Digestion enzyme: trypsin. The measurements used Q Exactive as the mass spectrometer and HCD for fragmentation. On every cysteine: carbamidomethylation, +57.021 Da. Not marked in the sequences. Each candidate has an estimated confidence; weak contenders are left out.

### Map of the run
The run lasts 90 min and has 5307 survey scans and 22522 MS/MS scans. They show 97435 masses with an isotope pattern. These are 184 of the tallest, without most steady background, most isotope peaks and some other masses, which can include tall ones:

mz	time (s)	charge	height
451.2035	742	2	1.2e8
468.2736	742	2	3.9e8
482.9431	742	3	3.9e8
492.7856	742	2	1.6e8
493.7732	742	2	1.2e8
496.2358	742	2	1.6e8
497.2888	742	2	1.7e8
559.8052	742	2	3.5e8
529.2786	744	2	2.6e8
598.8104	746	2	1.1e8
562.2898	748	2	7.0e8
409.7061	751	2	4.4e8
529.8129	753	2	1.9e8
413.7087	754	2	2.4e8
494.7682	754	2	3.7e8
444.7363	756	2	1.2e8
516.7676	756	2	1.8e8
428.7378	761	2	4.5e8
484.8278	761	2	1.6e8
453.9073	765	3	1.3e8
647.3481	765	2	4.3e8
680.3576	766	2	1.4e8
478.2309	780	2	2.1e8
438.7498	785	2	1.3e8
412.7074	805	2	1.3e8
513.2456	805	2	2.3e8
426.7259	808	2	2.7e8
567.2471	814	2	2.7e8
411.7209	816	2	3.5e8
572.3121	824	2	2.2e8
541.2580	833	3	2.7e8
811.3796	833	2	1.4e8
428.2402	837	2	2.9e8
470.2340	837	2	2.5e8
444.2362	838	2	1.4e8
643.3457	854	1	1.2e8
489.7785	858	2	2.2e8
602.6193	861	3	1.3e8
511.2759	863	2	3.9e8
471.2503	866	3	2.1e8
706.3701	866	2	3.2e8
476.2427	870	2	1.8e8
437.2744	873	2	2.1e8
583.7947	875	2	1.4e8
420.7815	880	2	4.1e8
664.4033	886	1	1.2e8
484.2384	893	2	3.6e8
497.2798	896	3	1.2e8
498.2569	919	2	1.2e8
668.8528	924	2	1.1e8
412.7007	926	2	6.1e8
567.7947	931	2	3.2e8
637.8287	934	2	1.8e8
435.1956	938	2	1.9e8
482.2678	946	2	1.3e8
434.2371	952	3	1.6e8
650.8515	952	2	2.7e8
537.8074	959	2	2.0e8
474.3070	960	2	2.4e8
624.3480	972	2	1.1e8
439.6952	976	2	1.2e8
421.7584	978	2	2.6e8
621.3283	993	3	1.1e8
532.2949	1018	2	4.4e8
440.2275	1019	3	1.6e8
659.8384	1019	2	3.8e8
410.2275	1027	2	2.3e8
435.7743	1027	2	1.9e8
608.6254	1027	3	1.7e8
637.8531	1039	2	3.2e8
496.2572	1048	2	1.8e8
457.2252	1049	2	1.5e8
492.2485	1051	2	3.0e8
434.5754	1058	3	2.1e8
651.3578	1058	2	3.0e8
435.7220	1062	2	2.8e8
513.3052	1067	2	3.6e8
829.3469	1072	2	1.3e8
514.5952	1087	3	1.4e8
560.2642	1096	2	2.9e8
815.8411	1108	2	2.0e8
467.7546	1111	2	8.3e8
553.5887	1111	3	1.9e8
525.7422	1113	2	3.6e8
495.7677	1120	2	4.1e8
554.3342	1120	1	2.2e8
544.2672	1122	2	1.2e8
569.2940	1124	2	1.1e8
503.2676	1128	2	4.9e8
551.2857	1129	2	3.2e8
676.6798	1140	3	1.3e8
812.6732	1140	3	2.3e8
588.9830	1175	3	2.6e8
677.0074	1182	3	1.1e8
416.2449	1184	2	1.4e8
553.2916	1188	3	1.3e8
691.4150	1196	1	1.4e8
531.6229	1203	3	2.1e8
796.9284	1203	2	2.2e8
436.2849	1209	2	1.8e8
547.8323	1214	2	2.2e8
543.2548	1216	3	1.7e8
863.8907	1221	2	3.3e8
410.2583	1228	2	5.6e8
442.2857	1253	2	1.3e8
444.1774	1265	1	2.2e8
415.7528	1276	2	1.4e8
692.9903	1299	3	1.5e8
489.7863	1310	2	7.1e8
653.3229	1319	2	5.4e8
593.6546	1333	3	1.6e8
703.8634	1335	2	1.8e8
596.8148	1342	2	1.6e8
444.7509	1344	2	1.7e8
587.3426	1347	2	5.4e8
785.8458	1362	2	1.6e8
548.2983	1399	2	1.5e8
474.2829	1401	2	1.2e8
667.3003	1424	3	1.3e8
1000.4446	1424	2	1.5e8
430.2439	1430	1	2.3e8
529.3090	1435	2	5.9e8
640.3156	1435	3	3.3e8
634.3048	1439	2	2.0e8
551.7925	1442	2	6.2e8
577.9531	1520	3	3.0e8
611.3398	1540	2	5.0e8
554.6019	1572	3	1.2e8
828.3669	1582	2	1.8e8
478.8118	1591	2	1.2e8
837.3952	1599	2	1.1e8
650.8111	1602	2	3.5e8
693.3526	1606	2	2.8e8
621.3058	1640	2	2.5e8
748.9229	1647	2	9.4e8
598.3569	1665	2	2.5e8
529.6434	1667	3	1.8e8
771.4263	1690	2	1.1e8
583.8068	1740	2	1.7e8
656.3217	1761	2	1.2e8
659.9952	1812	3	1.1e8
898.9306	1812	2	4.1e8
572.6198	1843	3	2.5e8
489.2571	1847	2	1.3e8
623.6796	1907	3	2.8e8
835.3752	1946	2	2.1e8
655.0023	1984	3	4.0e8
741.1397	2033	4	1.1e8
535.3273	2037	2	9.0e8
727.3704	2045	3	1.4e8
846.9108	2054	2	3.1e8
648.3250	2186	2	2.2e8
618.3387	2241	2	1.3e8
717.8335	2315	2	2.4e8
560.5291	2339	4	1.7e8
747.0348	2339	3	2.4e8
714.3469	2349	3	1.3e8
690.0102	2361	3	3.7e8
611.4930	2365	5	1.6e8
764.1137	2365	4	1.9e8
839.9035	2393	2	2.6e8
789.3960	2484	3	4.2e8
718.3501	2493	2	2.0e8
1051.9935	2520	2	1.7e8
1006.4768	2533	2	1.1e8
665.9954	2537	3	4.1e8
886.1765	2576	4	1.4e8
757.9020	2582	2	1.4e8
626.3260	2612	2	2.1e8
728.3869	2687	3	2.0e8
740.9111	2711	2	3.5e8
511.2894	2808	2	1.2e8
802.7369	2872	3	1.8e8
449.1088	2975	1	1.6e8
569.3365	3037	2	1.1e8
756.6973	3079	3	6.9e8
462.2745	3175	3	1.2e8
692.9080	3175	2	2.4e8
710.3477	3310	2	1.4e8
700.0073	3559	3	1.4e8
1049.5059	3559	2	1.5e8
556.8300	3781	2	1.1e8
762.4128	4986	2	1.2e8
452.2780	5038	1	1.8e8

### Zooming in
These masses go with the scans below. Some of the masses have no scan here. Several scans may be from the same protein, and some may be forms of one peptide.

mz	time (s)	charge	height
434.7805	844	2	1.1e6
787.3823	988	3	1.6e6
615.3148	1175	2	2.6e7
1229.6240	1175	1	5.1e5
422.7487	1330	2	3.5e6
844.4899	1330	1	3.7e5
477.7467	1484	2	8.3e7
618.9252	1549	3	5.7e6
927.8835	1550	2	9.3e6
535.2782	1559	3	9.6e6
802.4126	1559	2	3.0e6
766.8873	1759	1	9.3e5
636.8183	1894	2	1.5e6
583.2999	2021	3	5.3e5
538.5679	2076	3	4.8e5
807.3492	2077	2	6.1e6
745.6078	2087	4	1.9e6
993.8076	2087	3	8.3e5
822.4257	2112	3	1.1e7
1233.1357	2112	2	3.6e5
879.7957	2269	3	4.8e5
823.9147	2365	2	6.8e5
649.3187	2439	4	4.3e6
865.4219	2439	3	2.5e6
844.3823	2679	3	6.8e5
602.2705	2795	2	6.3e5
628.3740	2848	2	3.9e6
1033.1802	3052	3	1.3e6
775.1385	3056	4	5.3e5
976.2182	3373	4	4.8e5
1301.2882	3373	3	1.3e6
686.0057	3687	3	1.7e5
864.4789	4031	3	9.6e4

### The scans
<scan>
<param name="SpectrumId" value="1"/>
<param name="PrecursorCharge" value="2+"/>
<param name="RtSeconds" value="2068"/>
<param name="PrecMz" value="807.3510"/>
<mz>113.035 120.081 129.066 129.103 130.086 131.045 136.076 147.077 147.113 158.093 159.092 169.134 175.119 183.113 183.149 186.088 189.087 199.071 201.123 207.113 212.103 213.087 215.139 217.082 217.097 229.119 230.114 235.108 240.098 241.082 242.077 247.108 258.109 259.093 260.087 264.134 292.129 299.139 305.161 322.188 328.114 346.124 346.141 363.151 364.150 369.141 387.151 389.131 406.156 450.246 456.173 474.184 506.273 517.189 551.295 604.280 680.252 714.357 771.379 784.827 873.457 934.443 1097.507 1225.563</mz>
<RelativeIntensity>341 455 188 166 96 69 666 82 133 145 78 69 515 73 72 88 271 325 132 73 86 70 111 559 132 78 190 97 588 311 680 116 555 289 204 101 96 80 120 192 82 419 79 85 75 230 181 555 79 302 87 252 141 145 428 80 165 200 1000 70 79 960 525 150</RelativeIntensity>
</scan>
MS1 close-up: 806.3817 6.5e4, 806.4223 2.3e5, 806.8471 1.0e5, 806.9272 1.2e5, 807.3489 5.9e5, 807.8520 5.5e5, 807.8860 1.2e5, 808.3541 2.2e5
Assignment: (+43.01)-SEEQYYGYTGAFR (confidence 90%)
Fragment matches:
immonium F 120.081
internal GA 129.066
b1 131.045
immonium Y 136.076
y1-NH3 158.093
y1 175.119
internal TGA-H2O 212.103
internal TGA 230.114
internal EQ-H2O 240.098
internal EE-H2O 241.082
b2-H2O 242.077
internal EQ 258.109
internal EE 259.093
b2 260.087
internal QY-CO 264.134
internal QY 292.129
y2-NH3 305.161
y2 322.188
internal EEQ-H2O 369.141
internal EEQ 387.151
b3 389.131
y4 450.246
b4 517.189
y5 551.295
y10-H2O²⁺ 604.280
b5 680.252
y6 714.357
y7 771.379
y8 934.443
y9 1097.507
y10 1225.563

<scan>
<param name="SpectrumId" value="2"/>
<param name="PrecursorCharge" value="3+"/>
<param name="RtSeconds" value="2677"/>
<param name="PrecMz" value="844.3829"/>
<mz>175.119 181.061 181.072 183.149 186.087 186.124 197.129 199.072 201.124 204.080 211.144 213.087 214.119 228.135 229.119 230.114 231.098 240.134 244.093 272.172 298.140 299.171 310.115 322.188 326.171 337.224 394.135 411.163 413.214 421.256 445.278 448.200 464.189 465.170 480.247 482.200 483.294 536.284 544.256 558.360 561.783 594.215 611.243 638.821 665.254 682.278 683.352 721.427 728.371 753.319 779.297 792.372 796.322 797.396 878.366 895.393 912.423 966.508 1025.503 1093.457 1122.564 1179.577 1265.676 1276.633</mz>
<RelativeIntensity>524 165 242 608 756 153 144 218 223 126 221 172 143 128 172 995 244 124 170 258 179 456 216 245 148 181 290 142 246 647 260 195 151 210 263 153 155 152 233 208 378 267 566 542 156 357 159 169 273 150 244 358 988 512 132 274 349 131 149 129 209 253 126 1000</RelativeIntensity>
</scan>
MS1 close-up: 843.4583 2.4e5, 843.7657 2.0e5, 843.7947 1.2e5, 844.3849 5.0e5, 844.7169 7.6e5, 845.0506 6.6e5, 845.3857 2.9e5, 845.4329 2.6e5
Assignment: (+43.01)-HETAEANVECAPGPLDNFDVFR (confidence 90%)
Fragment matches:
y1 175.119
b1 181.072
internal PL-CO 183.149
internal AN 186.087
internal NV-CO 186.124
internal VE-CO 201.124
internal PL 211.144
internal ET-H2O 213.087
internal NV 214.119
internal VE 229.119
internal ET 231.098
b2 310.115
y2 322.188
internal PLD 326.171
b3 411.163
y3 421.256
b8²⁺ 448.200
b4-H2O 464.189
internal PGPLD 480.247
b4 482.200
y4 536.284
y9²⁺ 561.783
b5 611.243
y11²⁺ 638.821
b6 682.278
y5 683.352
b7-NH3 779.297
b7 796.322
y6 797.396
b8-NH3 878.366
b8 895.393
y7 912.423
y8 1025.503
y9 1122.564
y10 1179.577
y11 1276.633

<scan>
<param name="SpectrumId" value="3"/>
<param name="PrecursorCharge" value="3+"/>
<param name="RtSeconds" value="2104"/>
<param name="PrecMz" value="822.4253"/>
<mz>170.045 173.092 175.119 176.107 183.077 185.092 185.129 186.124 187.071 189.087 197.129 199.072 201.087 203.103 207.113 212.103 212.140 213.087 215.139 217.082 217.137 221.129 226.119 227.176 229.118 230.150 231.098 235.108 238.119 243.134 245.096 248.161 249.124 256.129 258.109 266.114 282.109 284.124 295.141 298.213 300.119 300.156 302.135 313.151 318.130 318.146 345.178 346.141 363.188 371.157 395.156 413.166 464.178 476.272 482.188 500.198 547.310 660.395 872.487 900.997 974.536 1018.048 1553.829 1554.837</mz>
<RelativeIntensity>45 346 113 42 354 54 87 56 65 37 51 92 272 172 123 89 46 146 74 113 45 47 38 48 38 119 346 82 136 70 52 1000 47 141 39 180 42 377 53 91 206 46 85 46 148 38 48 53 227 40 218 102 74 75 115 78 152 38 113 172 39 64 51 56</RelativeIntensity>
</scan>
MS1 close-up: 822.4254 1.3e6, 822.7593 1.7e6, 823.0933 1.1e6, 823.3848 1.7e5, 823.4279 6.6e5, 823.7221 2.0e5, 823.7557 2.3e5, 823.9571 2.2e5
Assignment: EATESFGPGTIEYRPVAIALDTK (confidence 99%)
Fragment matches:
a2 173.092
b2-H2O 183.077
internal AI 185.129
internal ES-CO 189.087
internal PV 197.129
internal ES-H2O 199.072
b2 201.087
internal TE-CO 203.103
internal SF-CO 207.113
internal GPG 212.103
internal TE-H2O 213.087
internal TI 215.139
internal ES 217.082
internal LD 229.118
y2-H2O 230.150
internal TE 231.098
internal SF 235.108
internal PGT-H2O 238.119
internal IE 243.134
y2 248.161
internal PGT 256.129
b3-H2O 284.124
internal IAL 298.213
internal TES-H2O 300.119
internal ALD 300.156
b3 302.135
internal GPGT 313.151
internal TES 318.130
y3-H2O 345.178
y3 363.188
b4-H2O 413.166
y4 476.272
b5-H2O 500.198
y5 547.310
y6 660.395
y16²⁺ 872.487
y17²⁺ 900.997
y18²⁺ 974.536
y19²⁺ 1018.048

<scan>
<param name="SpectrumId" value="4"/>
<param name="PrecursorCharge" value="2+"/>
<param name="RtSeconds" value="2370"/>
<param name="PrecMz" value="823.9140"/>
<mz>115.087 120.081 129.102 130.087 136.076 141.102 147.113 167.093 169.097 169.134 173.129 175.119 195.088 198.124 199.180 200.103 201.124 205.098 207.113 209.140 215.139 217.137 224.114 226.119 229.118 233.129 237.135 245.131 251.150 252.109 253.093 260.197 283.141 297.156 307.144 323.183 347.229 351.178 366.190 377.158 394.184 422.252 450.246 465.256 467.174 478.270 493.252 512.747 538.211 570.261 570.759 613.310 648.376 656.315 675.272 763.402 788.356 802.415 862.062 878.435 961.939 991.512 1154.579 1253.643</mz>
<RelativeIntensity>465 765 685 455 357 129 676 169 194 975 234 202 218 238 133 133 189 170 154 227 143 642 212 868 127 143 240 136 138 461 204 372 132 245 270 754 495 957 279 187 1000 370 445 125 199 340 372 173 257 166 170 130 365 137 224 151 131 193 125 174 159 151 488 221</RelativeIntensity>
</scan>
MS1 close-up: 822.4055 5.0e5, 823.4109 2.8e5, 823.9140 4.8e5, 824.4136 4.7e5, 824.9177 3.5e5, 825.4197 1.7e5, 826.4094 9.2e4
Assignment: (+43.01)-VGGHVYIDDGLMSLK (confidence 90%)
Fragment matches:
a1 115.087
y1-H2O 129.102
y1-NH3 130.087
immonium Y 136.076
y1 147.113
b2 200.103
internal GGH 252.109
y2 260.197
y3 347.229
internal GGHV 351.178
a4 366.190
b4 394.184
a5 465.256
y4 478.270
b5 493.252
y6 648.376
b6 656.315
y7 763.402
y8 878.435
y9 991.512
y10 1154.579
y11 1253.643

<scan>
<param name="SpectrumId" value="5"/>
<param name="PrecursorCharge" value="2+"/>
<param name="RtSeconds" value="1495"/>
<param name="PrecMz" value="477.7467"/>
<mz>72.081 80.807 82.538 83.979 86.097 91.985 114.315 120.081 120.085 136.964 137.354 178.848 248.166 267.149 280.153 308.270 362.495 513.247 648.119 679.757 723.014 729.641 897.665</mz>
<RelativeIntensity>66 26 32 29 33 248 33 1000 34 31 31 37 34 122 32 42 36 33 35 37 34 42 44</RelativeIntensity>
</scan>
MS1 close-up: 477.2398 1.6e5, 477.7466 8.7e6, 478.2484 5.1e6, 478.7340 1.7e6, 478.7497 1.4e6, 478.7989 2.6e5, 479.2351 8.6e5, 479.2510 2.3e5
Assignment: NQRNSAHK (confidence 40%)
Fragment matches:
y2-NH3 267.149
b4 513.247

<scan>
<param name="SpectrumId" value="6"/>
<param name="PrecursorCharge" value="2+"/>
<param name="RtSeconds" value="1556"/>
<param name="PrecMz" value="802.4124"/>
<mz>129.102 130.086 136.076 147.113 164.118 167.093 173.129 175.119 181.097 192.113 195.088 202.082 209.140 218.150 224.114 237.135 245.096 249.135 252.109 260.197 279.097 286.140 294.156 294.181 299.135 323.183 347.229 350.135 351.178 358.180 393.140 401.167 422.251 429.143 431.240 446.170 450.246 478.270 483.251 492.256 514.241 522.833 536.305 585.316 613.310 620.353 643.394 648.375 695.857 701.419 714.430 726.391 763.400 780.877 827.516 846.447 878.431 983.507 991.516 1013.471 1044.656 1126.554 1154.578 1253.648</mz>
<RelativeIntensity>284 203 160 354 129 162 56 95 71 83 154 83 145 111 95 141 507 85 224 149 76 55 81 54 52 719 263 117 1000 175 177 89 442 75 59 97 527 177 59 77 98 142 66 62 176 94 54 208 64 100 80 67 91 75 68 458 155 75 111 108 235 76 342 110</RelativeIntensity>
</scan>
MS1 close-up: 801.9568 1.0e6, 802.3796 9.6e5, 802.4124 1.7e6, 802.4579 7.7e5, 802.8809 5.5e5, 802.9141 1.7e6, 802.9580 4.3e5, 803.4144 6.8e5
Against scan 4, the neutral mass is about 43.00 Da lighter. Recurring here: scan 4's y3, y4, y6, y7, y8, y9, y10 and y11. Shifted by that mass: that scan's b4 to 351.178, b5 to 450.246, b6 to 613.310.
Assignment: VGGHVYIDDGLMSLK (confidence 99%)
Fragment matches:
a2 129.102
y1-NH3 130.086
immonium Y 136.076
y1 147.113
internal GH-CO 167.093
internal GH 195.088
internal HV-CO 209.140
internal HV 237.135
internal GGH 252.109
y2 260.197
internal DGL 286.140
internal GHV 294.156
a4 323.183
y3 347.229
b4 351.178
internal IDDG 401.167
a5 422.251
b5 450.246
y4 478.270
a6 585.316
b6 613.310
y6 648.375
y12²⁺ 695.857
b7 726.391
y7 763.400
y8 878.431
y9 991.516
b10 1013.471
b11 1126.554
y10 1154.578
y11 1253.648

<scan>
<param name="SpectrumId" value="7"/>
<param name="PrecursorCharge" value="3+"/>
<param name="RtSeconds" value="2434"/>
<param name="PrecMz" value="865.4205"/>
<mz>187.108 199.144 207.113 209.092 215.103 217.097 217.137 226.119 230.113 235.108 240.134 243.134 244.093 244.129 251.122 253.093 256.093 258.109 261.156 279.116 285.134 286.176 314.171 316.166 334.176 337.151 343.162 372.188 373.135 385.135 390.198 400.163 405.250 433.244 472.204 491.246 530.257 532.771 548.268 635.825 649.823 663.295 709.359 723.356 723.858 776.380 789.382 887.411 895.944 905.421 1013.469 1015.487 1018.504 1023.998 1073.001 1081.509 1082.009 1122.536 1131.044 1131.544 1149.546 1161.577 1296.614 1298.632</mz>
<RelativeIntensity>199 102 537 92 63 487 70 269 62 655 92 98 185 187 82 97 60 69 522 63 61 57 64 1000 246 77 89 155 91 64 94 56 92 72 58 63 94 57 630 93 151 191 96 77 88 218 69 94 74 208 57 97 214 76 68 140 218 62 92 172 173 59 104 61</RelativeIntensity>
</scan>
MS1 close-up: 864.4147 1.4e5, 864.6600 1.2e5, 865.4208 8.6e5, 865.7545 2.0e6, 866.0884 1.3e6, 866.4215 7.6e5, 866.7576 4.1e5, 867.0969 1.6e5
Assignment: FSVVDQEKIDHFMLELDGTENK (confidence 99%)
Fragment matches:
internal SV 187.108
internal VV 199.144
a2 207.113
internal VD 215.103
b2-H2O 217.097
internal QE-CO 230.113
b2 235.108
internal LE 243.134
internal DQ 244.093
y2-NH3 244.129
internal FM-CO 251.122
internal DH 253.093
internal QE 258.109
y2 261.156
internal FM 279.116
internal HF 285.134
internal SVV 286.176
internal VVD 314.171
b3-H2O 316.166
b3 334.176
internal VDQ 343.162
y3-H2O 372.188
internal DQE 373.135
y3 390.198
internal DHF 400.163
a4 405.250
b4 433.244
internal VDQE 472.204
y4 491.246
b5-H2O 530.257
b5 548.268
b11²⁺ 649.823
y6 663.295
b12²⁺ 723.356
b12²⁺ M+1 723.858
y7 776.380
y8-H2O 887.411
y8 905.421
b17-NH3²⁺ 1015.487
y9 1018.504
b17²⁺ 1023.998
y18-NH3²⁺ 1073.001
y18²⁺ 1081.509
y18²⁺ M+1 1082.009
y19-NH3²⁺ 1122.536
y19²⁺ 1131.044
y10-H2O 1131.544
y10 1149.546
b10 1161.577
y11 1296.614
b11 1298.632

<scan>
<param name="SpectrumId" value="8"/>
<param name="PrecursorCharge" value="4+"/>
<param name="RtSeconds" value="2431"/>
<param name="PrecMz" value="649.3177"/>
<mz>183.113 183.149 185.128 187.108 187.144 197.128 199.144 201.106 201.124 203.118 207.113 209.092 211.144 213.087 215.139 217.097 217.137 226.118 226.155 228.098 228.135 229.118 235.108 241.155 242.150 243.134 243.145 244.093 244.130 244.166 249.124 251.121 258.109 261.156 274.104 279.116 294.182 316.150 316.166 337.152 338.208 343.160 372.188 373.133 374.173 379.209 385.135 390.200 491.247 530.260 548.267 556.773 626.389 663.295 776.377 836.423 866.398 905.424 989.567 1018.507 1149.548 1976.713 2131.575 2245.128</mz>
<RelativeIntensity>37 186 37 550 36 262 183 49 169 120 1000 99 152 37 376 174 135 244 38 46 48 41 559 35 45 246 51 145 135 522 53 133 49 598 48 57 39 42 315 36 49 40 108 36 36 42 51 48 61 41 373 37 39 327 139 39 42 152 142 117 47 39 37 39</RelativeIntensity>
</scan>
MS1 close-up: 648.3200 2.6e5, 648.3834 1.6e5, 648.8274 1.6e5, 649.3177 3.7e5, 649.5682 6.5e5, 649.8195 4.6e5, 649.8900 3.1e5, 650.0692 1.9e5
Same neutral mass as scan 7, at another charge and at about the same time. Recurring here: that scan's y2, y3, y4, y6, y7, y8, y9 and y10.
Assignment: FSVVDQEKIDHFMLELDGTENK (confidence 90%)
Fragment matches:
internal SV 187.108
internal VV 199.144
internal ID-CO 201.124
a2 207.113
internal LE-CO 215.139
b2-H2O 217.097
internal ID 229.118
b2 235.108
internal LE 243.134
y2-H2O 243.145
internal DQ 244.093
y2-NH3 244.130
internal FM-CO 251.121
internal QE 258.109
y2 261.156
internal DGT 274.104
internal FM 279.116
b3-H2O 316.166
internal VDQ 343.160
y3-H2O 372.188
internal DQE 373.133
internal MLE 374.173
y3 390.200
y4 491.247
b5-H2O 530.260
b5 548.267
y6 663.295
y7 776.377
y8 905.424
y9 1018.507
y10 1149.548

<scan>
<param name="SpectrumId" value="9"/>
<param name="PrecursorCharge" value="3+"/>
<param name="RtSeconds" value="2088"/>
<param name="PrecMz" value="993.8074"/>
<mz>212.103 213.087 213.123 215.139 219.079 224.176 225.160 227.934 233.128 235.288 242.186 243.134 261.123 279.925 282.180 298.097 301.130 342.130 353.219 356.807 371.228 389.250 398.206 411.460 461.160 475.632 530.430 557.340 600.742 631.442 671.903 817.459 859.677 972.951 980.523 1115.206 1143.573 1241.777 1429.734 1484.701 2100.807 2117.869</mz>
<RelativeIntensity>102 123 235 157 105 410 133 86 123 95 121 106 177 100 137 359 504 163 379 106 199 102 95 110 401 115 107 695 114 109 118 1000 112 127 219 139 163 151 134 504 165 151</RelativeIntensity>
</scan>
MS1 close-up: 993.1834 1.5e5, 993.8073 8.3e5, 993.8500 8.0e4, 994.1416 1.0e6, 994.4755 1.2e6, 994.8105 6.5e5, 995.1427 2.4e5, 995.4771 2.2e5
Assignment: KLEYGSMLIYHCPDEYYPYPALTR (confidence 90%)
Fragment matches:
internal PD 213.087
internal LT 215.139
internal SM 219.079
b2-H2O 224.176
b2-NH3 225.160
internal YP-CO 233.128
b2 242.186
internal LE 243.134
internal YP 261.123
internal PAL 282.180
internal HC 298.097
internal YH 301.130
internal PDE 342.130
b3-H2O 353.219
b3 371.228
y3 389.250
internal YHC 461.160
y5 557.340
y7 817.459
y8 980.523
y9 1143.573
y12 1484.701

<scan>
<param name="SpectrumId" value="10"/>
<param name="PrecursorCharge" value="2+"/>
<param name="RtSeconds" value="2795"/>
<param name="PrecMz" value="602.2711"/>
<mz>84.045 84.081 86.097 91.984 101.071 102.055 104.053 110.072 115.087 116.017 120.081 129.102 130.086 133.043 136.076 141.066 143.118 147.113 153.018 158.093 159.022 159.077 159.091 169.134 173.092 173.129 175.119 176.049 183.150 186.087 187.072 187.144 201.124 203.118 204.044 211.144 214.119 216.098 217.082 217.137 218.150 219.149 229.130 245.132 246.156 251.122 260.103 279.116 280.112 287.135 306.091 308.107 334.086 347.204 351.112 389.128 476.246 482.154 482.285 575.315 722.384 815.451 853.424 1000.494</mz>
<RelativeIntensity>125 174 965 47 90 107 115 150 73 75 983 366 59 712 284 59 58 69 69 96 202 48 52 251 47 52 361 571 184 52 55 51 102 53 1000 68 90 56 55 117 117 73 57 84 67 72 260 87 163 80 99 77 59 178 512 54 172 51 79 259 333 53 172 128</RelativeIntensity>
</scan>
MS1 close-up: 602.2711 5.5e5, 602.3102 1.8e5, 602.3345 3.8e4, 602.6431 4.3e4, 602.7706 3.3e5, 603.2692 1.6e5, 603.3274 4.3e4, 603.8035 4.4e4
Assignment: (+43.01)-CFMFVETAR (confidence 90%)
Fragment matches:
immonium E-H2O 84.045
immonium E 102.055
immonium M 104.053
immonium F 120.081
immonium C(cam) 133.043
y1-NH3 158.093
internal TA 173.092
y1 175.119
a1 176.049
b1 204.044
y2-NH3 229.130
y2 246.156
internal FM-CO 251.122
internal FM 279.116
y3 347.204
b2 351.112
y4 476.246
b3 482.154
y5 575.315
y6 722.384
y7 853.424
y8 1000.494

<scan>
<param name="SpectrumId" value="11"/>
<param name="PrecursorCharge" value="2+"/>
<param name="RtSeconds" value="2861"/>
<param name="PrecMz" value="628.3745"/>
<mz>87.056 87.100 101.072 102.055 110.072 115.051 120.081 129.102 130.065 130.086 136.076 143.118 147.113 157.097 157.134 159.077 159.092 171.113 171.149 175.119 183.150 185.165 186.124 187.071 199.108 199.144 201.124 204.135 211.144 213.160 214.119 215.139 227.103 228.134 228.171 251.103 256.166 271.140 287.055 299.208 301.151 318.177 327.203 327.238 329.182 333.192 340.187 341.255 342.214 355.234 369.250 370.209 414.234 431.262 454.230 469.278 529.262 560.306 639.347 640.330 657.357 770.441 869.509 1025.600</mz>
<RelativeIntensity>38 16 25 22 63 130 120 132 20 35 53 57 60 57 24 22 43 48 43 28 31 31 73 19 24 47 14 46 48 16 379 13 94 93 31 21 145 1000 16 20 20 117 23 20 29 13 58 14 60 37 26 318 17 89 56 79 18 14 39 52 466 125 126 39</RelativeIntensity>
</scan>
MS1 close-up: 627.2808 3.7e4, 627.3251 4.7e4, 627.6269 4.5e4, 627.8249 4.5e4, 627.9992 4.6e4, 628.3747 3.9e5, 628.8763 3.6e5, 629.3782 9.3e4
Assignment: AVSKVIPELNGK isolated at M+1 (confidence 90%)
Fragment matches:
immonium N 87.056
immonium E 102.055
y1-H2O 129.102
y1-NH3 130.086
a2 143.118
y1 147.113
b2 171.113
y2-H2O 186.124
y2 204.135
y3-NH3 301.151
y3 318.177
y6²⁺ 329.182
internal IPE 340.187
internal KVI 341.255
y4-NH3 414.234
y4 431.262
internal PELN 454.230
y5 560.306
y6-H2O 639.347
y6-NH3 640.330
y6 657.357
y7 770.441
y8 869.509

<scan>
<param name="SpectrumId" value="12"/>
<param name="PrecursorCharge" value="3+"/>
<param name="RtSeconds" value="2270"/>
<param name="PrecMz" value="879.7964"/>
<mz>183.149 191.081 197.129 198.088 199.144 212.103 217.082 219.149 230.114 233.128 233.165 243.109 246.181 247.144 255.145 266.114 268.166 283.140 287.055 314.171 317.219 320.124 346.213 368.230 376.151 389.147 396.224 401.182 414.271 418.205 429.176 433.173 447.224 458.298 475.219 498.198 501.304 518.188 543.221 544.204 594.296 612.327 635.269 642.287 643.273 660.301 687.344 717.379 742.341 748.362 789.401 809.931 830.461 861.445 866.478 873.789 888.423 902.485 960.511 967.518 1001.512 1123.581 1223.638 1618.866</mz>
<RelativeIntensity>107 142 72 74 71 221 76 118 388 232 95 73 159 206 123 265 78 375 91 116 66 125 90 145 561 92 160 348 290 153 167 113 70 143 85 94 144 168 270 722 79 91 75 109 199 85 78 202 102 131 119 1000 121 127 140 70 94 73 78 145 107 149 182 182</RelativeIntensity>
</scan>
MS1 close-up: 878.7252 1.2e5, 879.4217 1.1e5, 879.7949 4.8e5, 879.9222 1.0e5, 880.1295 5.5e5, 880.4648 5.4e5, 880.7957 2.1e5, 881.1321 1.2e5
Assignment: QGPYDVVFLPGGALGAQHLSESPAVK (confidence 90%)
Fragment matches:
internal VV 199.144
internal PGG 212.103
internal SE 217.082
internal VF-CO 219.149
y2 246.181
internal VF 247.144
a3 255.145
b3-NH3 266.114
internal LPG 268.166
b3 283.140
internal DVV 314.171
y3 317.219
internal VVF 346.213
internal PYD 376.151
internal PGGAL 396.224
y4 414.271
b4-NH3 429.176
internal GPYD 433.173
internal PYDV 475.219
y5 501.304
b5-H2O 543.221
b5-NH3 544.204
y12²⁺ 612.327
b6-H2O 642.287
b6-NH3 643.273
b6 660.301
y7 717.379
b7-NH3 742.341
y17²⁺ 809.931
y8 830.461
y18²⁺ 866.478
precursor-H2O³⁺ 873.789
b8-H2O 888.423
y9 967.518
b9-H2O 1001.512
y12 1223.638
y17 1618.866

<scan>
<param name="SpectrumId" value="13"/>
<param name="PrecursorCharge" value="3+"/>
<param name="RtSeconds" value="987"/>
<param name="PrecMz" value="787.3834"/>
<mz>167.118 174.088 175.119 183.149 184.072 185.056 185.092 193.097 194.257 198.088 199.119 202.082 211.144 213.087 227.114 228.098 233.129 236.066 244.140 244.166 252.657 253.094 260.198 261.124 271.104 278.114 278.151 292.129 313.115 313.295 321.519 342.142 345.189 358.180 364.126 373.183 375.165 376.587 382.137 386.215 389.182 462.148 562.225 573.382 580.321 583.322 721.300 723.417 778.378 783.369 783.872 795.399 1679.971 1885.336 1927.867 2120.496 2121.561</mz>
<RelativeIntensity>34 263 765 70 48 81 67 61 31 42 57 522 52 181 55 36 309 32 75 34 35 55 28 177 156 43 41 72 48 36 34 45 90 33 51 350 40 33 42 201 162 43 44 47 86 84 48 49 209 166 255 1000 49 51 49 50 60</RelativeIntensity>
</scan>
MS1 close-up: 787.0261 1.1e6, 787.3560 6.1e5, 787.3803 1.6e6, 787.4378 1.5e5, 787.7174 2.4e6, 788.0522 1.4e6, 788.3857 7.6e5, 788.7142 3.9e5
Assignment: RSEPIPDPYQCPSGFSRPNR (confidence 85%)
Fragment matches:
y1 175.119
internal PI-CO 183.149
internal PS 185.092
internal PI 211.144
internal PD 213.087
b2-NH3 227.114
internal PY-CO 233.129
b2 244.140
internal PY 261.124
internal YQ 292.129
a3 345.189
b3 373.183
y3 386.215
internal PYQ 389.182
b5 583.322
b7-NH3 778.378
y13²⁺ 783.369
y13²⁺ M+1 783.872
b7 795.399

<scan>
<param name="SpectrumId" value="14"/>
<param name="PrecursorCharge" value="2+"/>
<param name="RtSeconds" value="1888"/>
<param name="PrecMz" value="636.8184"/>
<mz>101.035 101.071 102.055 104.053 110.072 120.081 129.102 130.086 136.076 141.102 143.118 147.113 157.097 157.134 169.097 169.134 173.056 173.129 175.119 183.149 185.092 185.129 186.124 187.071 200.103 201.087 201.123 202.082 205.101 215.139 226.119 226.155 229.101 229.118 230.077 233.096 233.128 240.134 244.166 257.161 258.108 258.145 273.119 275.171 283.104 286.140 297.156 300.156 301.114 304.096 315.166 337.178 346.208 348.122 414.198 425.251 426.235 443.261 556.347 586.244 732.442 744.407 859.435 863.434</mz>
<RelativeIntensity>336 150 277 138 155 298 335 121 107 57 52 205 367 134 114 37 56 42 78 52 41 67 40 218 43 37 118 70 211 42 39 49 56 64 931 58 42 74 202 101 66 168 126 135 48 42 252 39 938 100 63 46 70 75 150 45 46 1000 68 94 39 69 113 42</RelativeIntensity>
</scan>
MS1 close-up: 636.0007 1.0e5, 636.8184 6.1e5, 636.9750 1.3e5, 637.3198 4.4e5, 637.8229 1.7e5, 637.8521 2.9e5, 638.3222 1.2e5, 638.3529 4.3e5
Assignment: (+43.01)-GEAIDGMIPAQK (confidence 90%)
Fragment matches:
b1 101.035
immonium Q 101.071
immonium E 102.055
immonium M 104.053
y1-H2O 129.102
y1-NH3 130.086
internal PA-CO 141.102
y1 147.113
internal AI-CO 157.134
internal PA 169.097
internal DG 173.056
internal AI 185.129
internal AQ 200.103
internal EA 201.087
internal ID-CO 201.123
a2 202.082
internal ID 229.118
b2 230.077
y2-H2O 257.161
y2-NH3 258.145
a3 273.119
y2 275.171
b3-H2O 283.104
internal IDG 286.140
internal PAQ 297.156
internal AID 300.156
b3 301.114
internal DGM 304.096
y3 346.208
b4 414.198
y4-H2O 425.251
y4-NH3 426.235
y4 443.261
y5 556.347
b6 586.244
y7 744.407
y8 859.435

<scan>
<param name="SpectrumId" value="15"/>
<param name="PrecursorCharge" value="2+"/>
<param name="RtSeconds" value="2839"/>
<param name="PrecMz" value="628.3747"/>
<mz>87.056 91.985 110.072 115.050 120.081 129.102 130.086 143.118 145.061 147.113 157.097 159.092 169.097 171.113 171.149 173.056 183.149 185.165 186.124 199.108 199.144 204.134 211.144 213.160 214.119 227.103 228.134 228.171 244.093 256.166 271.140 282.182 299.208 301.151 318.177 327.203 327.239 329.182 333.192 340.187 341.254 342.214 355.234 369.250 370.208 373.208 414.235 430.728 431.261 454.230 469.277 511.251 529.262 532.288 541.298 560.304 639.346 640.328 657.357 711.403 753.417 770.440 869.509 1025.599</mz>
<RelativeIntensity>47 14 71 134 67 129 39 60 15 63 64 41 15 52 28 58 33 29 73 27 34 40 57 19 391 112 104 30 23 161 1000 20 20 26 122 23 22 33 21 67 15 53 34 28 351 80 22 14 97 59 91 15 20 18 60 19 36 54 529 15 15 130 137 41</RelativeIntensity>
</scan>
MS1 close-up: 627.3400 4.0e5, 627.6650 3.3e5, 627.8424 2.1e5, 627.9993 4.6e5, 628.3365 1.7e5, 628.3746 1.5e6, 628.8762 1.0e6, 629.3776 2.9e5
Assignment: AVSKVIPELNGK isolated at M+1 (confidence 98%)
Fragment matches:
immonium N 87.056
y1-H2O 129.102
y1-NH3 130.086
a2 143.118
y1 147.113
b2 171.113
y2-H2O 186.124
y2 204.134
y3-NH3 301.151
y3 318.177
y6²⁺ 329.182
internal IPE 340.187
internal KVI 341.254
y4-NH3 414.235
y4 431.261
internal PELN 454.230
internal PELNG 511.251
y5 560.304
y6-H2O 639.346
y6-NH3 640.328
y6 657.357
y7-NH3 753.417
y7 770.440
y8 869.509

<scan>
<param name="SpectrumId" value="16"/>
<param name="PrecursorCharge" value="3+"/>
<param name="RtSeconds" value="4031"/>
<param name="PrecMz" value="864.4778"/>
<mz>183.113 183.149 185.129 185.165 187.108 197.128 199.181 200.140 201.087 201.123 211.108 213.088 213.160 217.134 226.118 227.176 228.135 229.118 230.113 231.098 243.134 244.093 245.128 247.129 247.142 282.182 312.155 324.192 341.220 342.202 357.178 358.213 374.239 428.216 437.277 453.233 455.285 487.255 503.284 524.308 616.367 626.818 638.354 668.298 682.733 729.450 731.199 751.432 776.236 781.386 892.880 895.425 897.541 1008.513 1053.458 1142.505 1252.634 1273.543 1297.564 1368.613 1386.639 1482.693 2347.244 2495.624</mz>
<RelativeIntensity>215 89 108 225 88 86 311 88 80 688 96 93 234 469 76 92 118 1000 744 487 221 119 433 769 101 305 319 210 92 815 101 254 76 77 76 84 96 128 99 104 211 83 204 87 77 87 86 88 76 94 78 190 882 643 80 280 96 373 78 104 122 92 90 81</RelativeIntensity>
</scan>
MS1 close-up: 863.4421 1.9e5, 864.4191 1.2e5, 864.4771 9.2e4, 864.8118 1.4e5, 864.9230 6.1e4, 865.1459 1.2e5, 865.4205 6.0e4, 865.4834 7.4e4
Assignment: NTDSHLINLPFLESLPAILENIK (confidence 90%)
Fragment matches:
y3 374.239
y4 503.284
y5 616.367
b11²⁺ 626.818
b6 668.298
y6 729.450
b7 781.386
b8 895.425
y8 897.541
b9 1008.513
b11 1252.634

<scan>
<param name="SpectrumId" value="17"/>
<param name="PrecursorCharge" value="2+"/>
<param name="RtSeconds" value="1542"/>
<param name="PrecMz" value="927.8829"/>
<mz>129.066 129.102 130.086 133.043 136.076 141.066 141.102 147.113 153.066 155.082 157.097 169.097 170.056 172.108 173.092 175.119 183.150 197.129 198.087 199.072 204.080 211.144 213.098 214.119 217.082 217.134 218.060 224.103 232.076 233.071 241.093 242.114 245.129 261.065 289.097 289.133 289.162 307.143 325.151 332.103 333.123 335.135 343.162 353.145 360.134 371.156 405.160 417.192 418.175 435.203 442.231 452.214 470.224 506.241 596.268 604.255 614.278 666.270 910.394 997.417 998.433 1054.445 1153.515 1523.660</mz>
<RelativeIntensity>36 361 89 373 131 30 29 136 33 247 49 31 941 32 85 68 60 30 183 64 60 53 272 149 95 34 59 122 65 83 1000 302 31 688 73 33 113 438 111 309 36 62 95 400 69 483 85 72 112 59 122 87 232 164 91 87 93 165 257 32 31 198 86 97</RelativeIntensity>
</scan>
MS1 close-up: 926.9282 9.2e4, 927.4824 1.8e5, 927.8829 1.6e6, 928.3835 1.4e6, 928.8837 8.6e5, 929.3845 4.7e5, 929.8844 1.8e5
Assignment: (+43.01)-GCAPGSEVGSPFCAQCK (confidence 85%)
Fragment matches:
y1-H2O 129.102
y1-NH3 130.086
immonium C(cam) 133.043
y1 147.113
internal PGS-H2O 224.103
a2 233.071
internal PGS 242.114
b2 261.065
y2-H2O 289.133
y2 307.143
b3 332.103
internal CAQ 360.134
internal PGSE 371.156
internal PFC 405.160
y3-H2O 417.192
y3-NH3 418.175
y3 435.203
internal PGSEV 470.224
y4 506.241
internal PFCAQ 604.255
y5 666.270
y7 910.394
y8 997.417
y9 1054.445
y10 1153.515
y14 1523.660

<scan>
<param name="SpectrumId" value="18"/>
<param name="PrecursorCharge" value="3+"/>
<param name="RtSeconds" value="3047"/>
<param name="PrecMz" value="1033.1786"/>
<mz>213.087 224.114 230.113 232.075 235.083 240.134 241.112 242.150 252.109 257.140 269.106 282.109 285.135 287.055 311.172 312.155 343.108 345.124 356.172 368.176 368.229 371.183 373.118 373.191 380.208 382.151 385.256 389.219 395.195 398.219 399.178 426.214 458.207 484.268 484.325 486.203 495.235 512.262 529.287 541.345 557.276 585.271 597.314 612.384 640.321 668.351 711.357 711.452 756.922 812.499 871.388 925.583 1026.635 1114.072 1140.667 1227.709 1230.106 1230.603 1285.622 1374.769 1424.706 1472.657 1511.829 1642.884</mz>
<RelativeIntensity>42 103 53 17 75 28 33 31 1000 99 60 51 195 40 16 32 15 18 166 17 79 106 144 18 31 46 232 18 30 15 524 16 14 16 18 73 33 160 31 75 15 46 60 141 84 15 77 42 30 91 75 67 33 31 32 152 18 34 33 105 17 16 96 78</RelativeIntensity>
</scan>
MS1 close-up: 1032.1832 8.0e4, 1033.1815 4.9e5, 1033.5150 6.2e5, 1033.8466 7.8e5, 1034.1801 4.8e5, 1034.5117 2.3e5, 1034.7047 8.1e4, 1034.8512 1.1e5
Assignment: (+43.01)-AHFLQACPDCLVMHFSNTITVAGVPIR (confidence 90%)
Fragment matches:
internal PD 213.087
a2 224.114
internal AC 232.075
internal MH-CO 241.112
internal LQ 242.150
b2 252.109
internal HF-CO 257.140
internal MH 269.106
internal HF 285.135
internal VMH 368.176
y3-NH3 368.229
a3 371.183
internal CPD 373.118
internal CLV 373.191
y3 385.256
internal FLQ 389.219
internal HFL 398.219
b3 399.178
a4 484.268
y4 484.325
internal PDCL 486.203
b4 512.262
y5 541.345
internal PDCLV 585.271
y6 612.384
b5 640.321
b6 711.357
y7 711.452
y8 812.499
b7 871.388
y9 925.583
y10 1026.635
y20²⁺ 1114.072
y11 1140.667
y12 1227.709
y13 1374.769
y14 1511.829
y15 1642.884

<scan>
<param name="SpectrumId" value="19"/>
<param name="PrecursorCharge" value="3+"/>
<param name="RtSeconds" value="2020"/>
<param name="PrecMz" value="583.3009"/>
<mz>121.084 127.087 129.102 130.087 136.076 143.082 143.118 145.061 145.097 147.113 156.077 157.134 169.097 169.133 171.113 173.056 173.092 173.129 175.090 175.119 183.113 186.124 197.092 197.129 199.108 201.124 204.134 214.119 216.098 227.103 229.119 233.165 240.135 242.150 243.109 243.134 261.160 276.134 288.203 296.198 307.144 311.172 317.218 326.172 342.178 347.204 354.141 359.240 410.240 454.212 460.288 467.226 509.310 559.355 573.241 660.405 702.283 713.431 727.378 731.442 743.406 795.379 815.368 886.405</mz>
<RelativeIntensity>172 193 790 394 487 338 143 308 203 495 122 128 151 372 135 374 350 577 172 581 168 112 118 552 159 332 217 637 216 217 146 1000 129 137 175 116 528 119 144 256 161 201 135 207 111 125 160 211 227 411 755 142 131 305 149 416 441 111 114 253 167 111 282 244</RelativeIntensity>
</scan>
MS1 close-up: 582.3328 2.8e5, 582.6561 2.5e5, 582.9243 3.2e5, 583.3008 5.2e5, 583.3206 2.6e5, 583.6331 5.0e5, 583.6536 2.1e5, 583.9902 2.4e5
Assignment: (+43.01)-YTHQEIAMATVTALR (confidence 75%)
Fragment matches:
immonium Y 136.076
y1 175.119
y2 288.203
y3 359.240
y4 460.288
y5 559.355
b4 573.241
y6 660.405
b5 702.283
y7-H2O 713.431
y7 731.442
b6 815.368
b7 886.405

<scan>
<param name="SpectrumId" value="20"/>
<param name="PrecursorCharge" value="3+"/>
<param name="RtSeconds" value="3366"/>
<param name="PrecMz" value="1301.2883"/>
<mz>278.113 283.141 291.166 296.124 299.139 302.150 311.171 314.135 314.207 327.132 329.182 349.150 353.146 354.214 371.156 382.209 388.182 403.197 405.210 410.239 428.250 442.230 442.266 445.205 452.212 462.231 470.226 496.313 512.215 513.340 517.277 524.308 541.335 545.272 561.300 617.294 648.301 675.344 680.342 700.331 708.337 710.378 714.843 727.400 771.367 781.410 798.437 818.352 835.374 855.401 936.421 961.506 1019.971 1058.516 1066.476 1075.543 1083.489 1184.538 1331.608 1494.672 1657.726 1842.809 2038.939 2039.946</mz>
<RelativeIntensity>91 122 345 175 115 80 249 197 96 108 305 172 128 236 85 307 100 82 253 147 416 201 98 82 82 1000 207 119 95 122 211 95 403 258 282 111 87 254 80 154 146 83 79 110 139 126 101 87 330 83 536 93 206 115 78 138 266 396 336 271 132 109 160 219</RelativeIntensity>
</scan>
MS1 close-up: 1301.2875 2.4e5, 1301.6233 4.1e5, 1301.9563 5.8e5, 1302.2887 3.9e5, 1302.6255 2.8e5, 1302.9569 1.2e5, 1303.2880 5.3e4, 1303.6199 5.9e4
Assignment: VITNIGEAYNPDTGVFTAPVGGAYYFTFTCNVGNSGK (confidence 99%)
Fragment matches:
internal YN 278.113
y3 291.166
internal PDT-H2O 296.124
internal YY-CO 299.139
internal PVGG 311.171
internal PDT 314.135
b3 314.207
internal YY 327.132
internal ITN 329.182
internal AYN 349.150
internal PDTG 371.156
internal PVGGA 382.209
y4-NH3 388.182
y4 405.210
b4-H2O 410.239
b4 428.250
internal ITNI 442.266
y5-NH3 445.205
y5 462.231
internal PDTGV 470.226
a5 513.340
b5-NH3 524.308
b5 541.335
internal PVGGAY 545.272
y6 561.300
internal PDTGVF 617.294
y7 675.344
b7-NH3 710.378
b7 727.400
b8-NH3 781.410
b8 798.437
y8-NH3 818.352
y8 835.374
y9 936.421
b9 961.506
y19²⁺ 1019.971
b10-NH3 1058.516
b10 1075.543
y10 1083.489
y11 1184.538
y12 1331.608
y13 1494.672
y14 1657.726
y17 1842.809
y19 2038.939
y19 M+1 2039.946

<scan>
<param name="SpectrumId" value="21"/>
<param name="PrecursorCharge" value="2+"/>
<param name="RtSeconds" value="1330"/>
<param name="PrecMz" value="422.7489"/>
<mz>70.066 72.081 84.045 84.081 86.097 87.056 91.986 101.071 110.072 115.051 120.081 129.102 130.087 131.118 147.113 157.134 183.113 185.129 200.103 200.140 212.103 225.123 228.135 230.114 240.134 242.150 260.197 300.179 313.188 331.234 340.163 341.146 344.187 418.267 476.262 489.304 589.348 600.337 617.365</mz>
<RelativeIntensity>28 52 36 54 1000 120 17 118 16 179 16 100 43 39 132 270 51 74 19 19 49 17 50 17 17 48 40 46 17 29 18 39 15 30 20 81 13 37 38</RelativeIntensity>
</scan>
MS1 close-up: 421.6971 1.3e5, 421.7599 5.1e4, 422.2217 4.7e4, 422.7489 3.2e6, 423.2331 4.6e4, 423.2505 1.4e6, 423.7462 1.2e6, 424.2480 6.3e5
Assignment: (+43.01)-ALQASALK (confidence 85%)
Fragment matches:
immonium Q-NH3 84.045
immonium K-NH3 84.081
immonium L/I 86.097
a1 87.056
immonium Q 101.071
b1 115.051
y1-H2O 129.102
y1-NH3 130.087
y1 147.113
internal AL-CO 157.134
internal AL 185.129
internal QA 200.103
a2 200.140
internal ASA-H2O 212.103
b2 228.135
internal ASA 230.114
internal LQ 242.150
y2 260.197
y6-H2O²⁺ 300.179
internal LQA 313.188
y3 331.234
y4 418.267
y5 489.304
y6-NH3 600.337
y6 617.365

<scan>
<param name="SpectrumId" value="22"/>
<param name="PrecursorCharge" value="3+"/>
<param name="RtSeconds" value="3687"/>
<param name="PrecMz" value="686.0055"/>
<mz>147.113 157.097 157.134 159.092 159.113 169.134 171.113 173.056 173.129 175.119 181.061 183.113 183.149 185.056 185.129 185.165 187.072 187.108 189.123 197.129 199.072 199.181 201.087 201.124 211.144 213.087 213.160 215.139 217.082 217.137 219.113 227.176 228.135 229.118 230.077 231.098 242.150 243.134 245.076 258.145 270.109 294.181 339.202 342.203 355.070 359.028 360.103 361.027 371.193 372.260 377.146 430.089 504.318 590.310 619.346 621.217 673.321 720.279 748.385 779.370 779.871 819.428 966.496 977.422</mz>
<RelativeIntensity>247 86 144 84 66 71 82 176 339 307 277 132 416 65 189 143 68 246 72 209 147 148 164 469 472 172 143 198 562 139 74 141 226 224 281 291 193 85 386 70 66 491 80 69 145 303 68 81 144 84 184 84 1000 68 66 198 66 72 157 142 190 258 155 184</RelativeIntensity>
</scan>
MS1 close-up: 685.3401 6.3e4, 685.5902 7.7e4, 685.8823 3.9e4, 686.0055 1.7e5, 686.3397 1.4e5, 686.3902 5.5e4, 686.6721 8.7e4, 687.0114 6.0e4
Assignment: DEDNFVKELFAEDPLFK (confidence 99%)
Fragment matches:
y1 147.113
a2 217.082
b2 245.076
y2 294.181
b3 360.103
internal DNF 377.146
y4 504.318
y5 619.346
b5 621.217
b6 720.279
y6 748.385
y7 819.428
y8 966.496
b8 977.422

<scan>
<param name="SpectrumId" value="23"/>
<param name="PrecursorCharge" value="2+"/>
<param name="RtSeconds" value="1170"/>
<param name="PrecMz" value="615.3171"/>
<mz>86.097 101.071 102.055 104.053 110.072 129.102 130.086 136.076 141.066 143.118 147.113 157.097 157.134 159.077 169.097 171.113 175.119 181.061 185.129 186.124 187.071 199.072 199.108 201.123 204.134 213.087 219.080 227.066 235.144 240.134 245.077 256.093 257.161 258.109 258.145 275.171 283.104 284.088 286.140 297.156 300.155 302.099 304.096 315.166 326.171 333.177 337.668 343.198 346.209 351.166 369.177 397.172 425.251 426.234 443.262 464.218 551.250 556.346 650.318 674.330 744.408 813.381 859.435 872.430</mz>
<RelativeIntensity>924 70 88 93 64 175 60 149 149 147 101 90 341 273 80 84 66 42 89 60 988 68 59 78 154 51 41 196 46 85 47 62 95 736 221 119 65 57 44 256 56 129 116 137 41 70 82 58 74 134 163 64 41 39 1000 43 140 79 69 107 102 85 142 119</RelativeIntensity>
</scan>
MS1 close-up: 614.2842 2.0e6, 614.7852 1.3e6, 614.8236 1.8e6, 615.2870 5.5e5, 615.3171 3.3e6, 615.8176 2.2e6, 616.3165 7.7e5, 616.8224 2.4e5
Against scan 14, the neutral mass is about 43.00 Da lighter. The peaks in common include that scan's y1, y2, y3, y4, y5, y7 and y8. Moved by the same mass: scan 14's b2 to 187.071, b3 to 258.109.
Assignment: GEAIDGMIPAQK (confidence 99%)
Fragment matches:
immonium L/I 86.097
immonium Q 101.071
immonium E 102.055
immonium M 104.053
y1-H2O 129.102
y1-NH3 130.086
y1 147.113
internal AI-CO 157.134
a2 159.077
internal PA 169.097
internal AI 185.129
b2 187.071
y2-H2O 257.161
b3 258.109
y2-NH3 258.145
y2 275.171
internal IDG 286.140
internal PAQ 297.156
internal AID 300.155
internal DGM 304.096
y3 346.209
y4-H2O 425.251
y4-NH3 426.234
y4 443.262
y5 556.346
y7 744.408
y8 859.435

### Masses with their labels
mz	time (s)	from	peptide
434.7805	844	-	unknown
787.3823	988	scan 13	RSEPIPDPYQCPSGFSRPNR
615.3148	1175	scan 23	GEAIDGMIPAQK
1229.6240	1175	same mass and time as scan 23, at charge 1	GEAIDGMIPAQK
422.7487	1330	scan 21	(+43.01)-ALQASALK
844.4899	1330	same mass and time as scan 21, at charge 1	(+43.01)-ALQASALK
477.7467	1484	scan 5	NQRNSAHK (only a guess)
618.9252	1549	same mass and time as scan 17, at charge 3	(+43.01)-GCAPGSEVGSPFCAQCK
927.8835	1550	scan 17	(+43.01)-GCAPGSEVGSPFCAQCK
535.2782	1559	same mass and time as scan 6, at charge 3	VGGHVYIDDGLMSLK
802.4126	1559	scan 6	VGGHVYIDDGLMSLK
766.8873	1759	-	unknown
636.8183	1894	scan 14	(+43.01)-GEAIDGMIPAQK
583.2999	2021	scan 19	(+43.01)-YTHQEIAMATVTALR (uncertain)
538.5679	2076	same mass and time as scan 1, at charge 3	(+43.01)-SEEQYYGYTGAFR
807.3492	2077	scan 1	(+43.01)-SEEQYYGYTGAFR
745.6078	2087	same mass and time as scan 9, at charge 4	KLEYGSMLIYHCPDEYYPYPALTR
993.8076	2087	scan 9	KLEYGSMLIYHCPDEYYPYPALTR
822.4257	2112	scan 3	EATESFGPGTIEYRPVAIALDTK
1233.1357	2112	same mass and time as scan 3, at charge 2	EATESFGPGTIEYRPVAIALDTK
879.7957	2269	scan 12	QGPYDVVFLPGGALGAQHLSESPAVK
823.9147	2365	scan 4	(+43.01)-VGGHVYIDDGLMSLK
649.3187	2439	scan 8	FSVVDQEKIDHFMLELDGTENK
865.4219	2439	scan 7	FSVVDQEKIDHFMLELDGTENK
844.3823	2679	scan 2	(+43.01)-HETAEANVECAPGPLDNFDVFR
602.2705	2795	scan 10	(+43.01)-CFMFVETAR
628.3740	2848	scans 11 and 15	AVSKVIPELNGK isolated at M+1
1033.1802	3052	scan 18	(+43.01)-AHFLQACPDCLVMHFSNTITVAGVPIR
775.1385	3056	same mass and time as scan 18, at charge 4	(+43.01)-AHFLQACPDCLVMHFSNTITVAGVPIR
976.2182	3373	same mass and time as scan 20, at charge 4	VITNIGEAYNPDTGVFTAPVGGAYYFTFTCNVGNSGK
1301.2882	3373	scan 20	VITNIGEAYNPDTGVFTAPVGGAYYFTFTCNVGNSGK
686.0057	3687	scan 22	DEDNFVKELFAEDPLFK
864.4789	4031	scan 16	NTDSHLINLPFLESLPAILENIK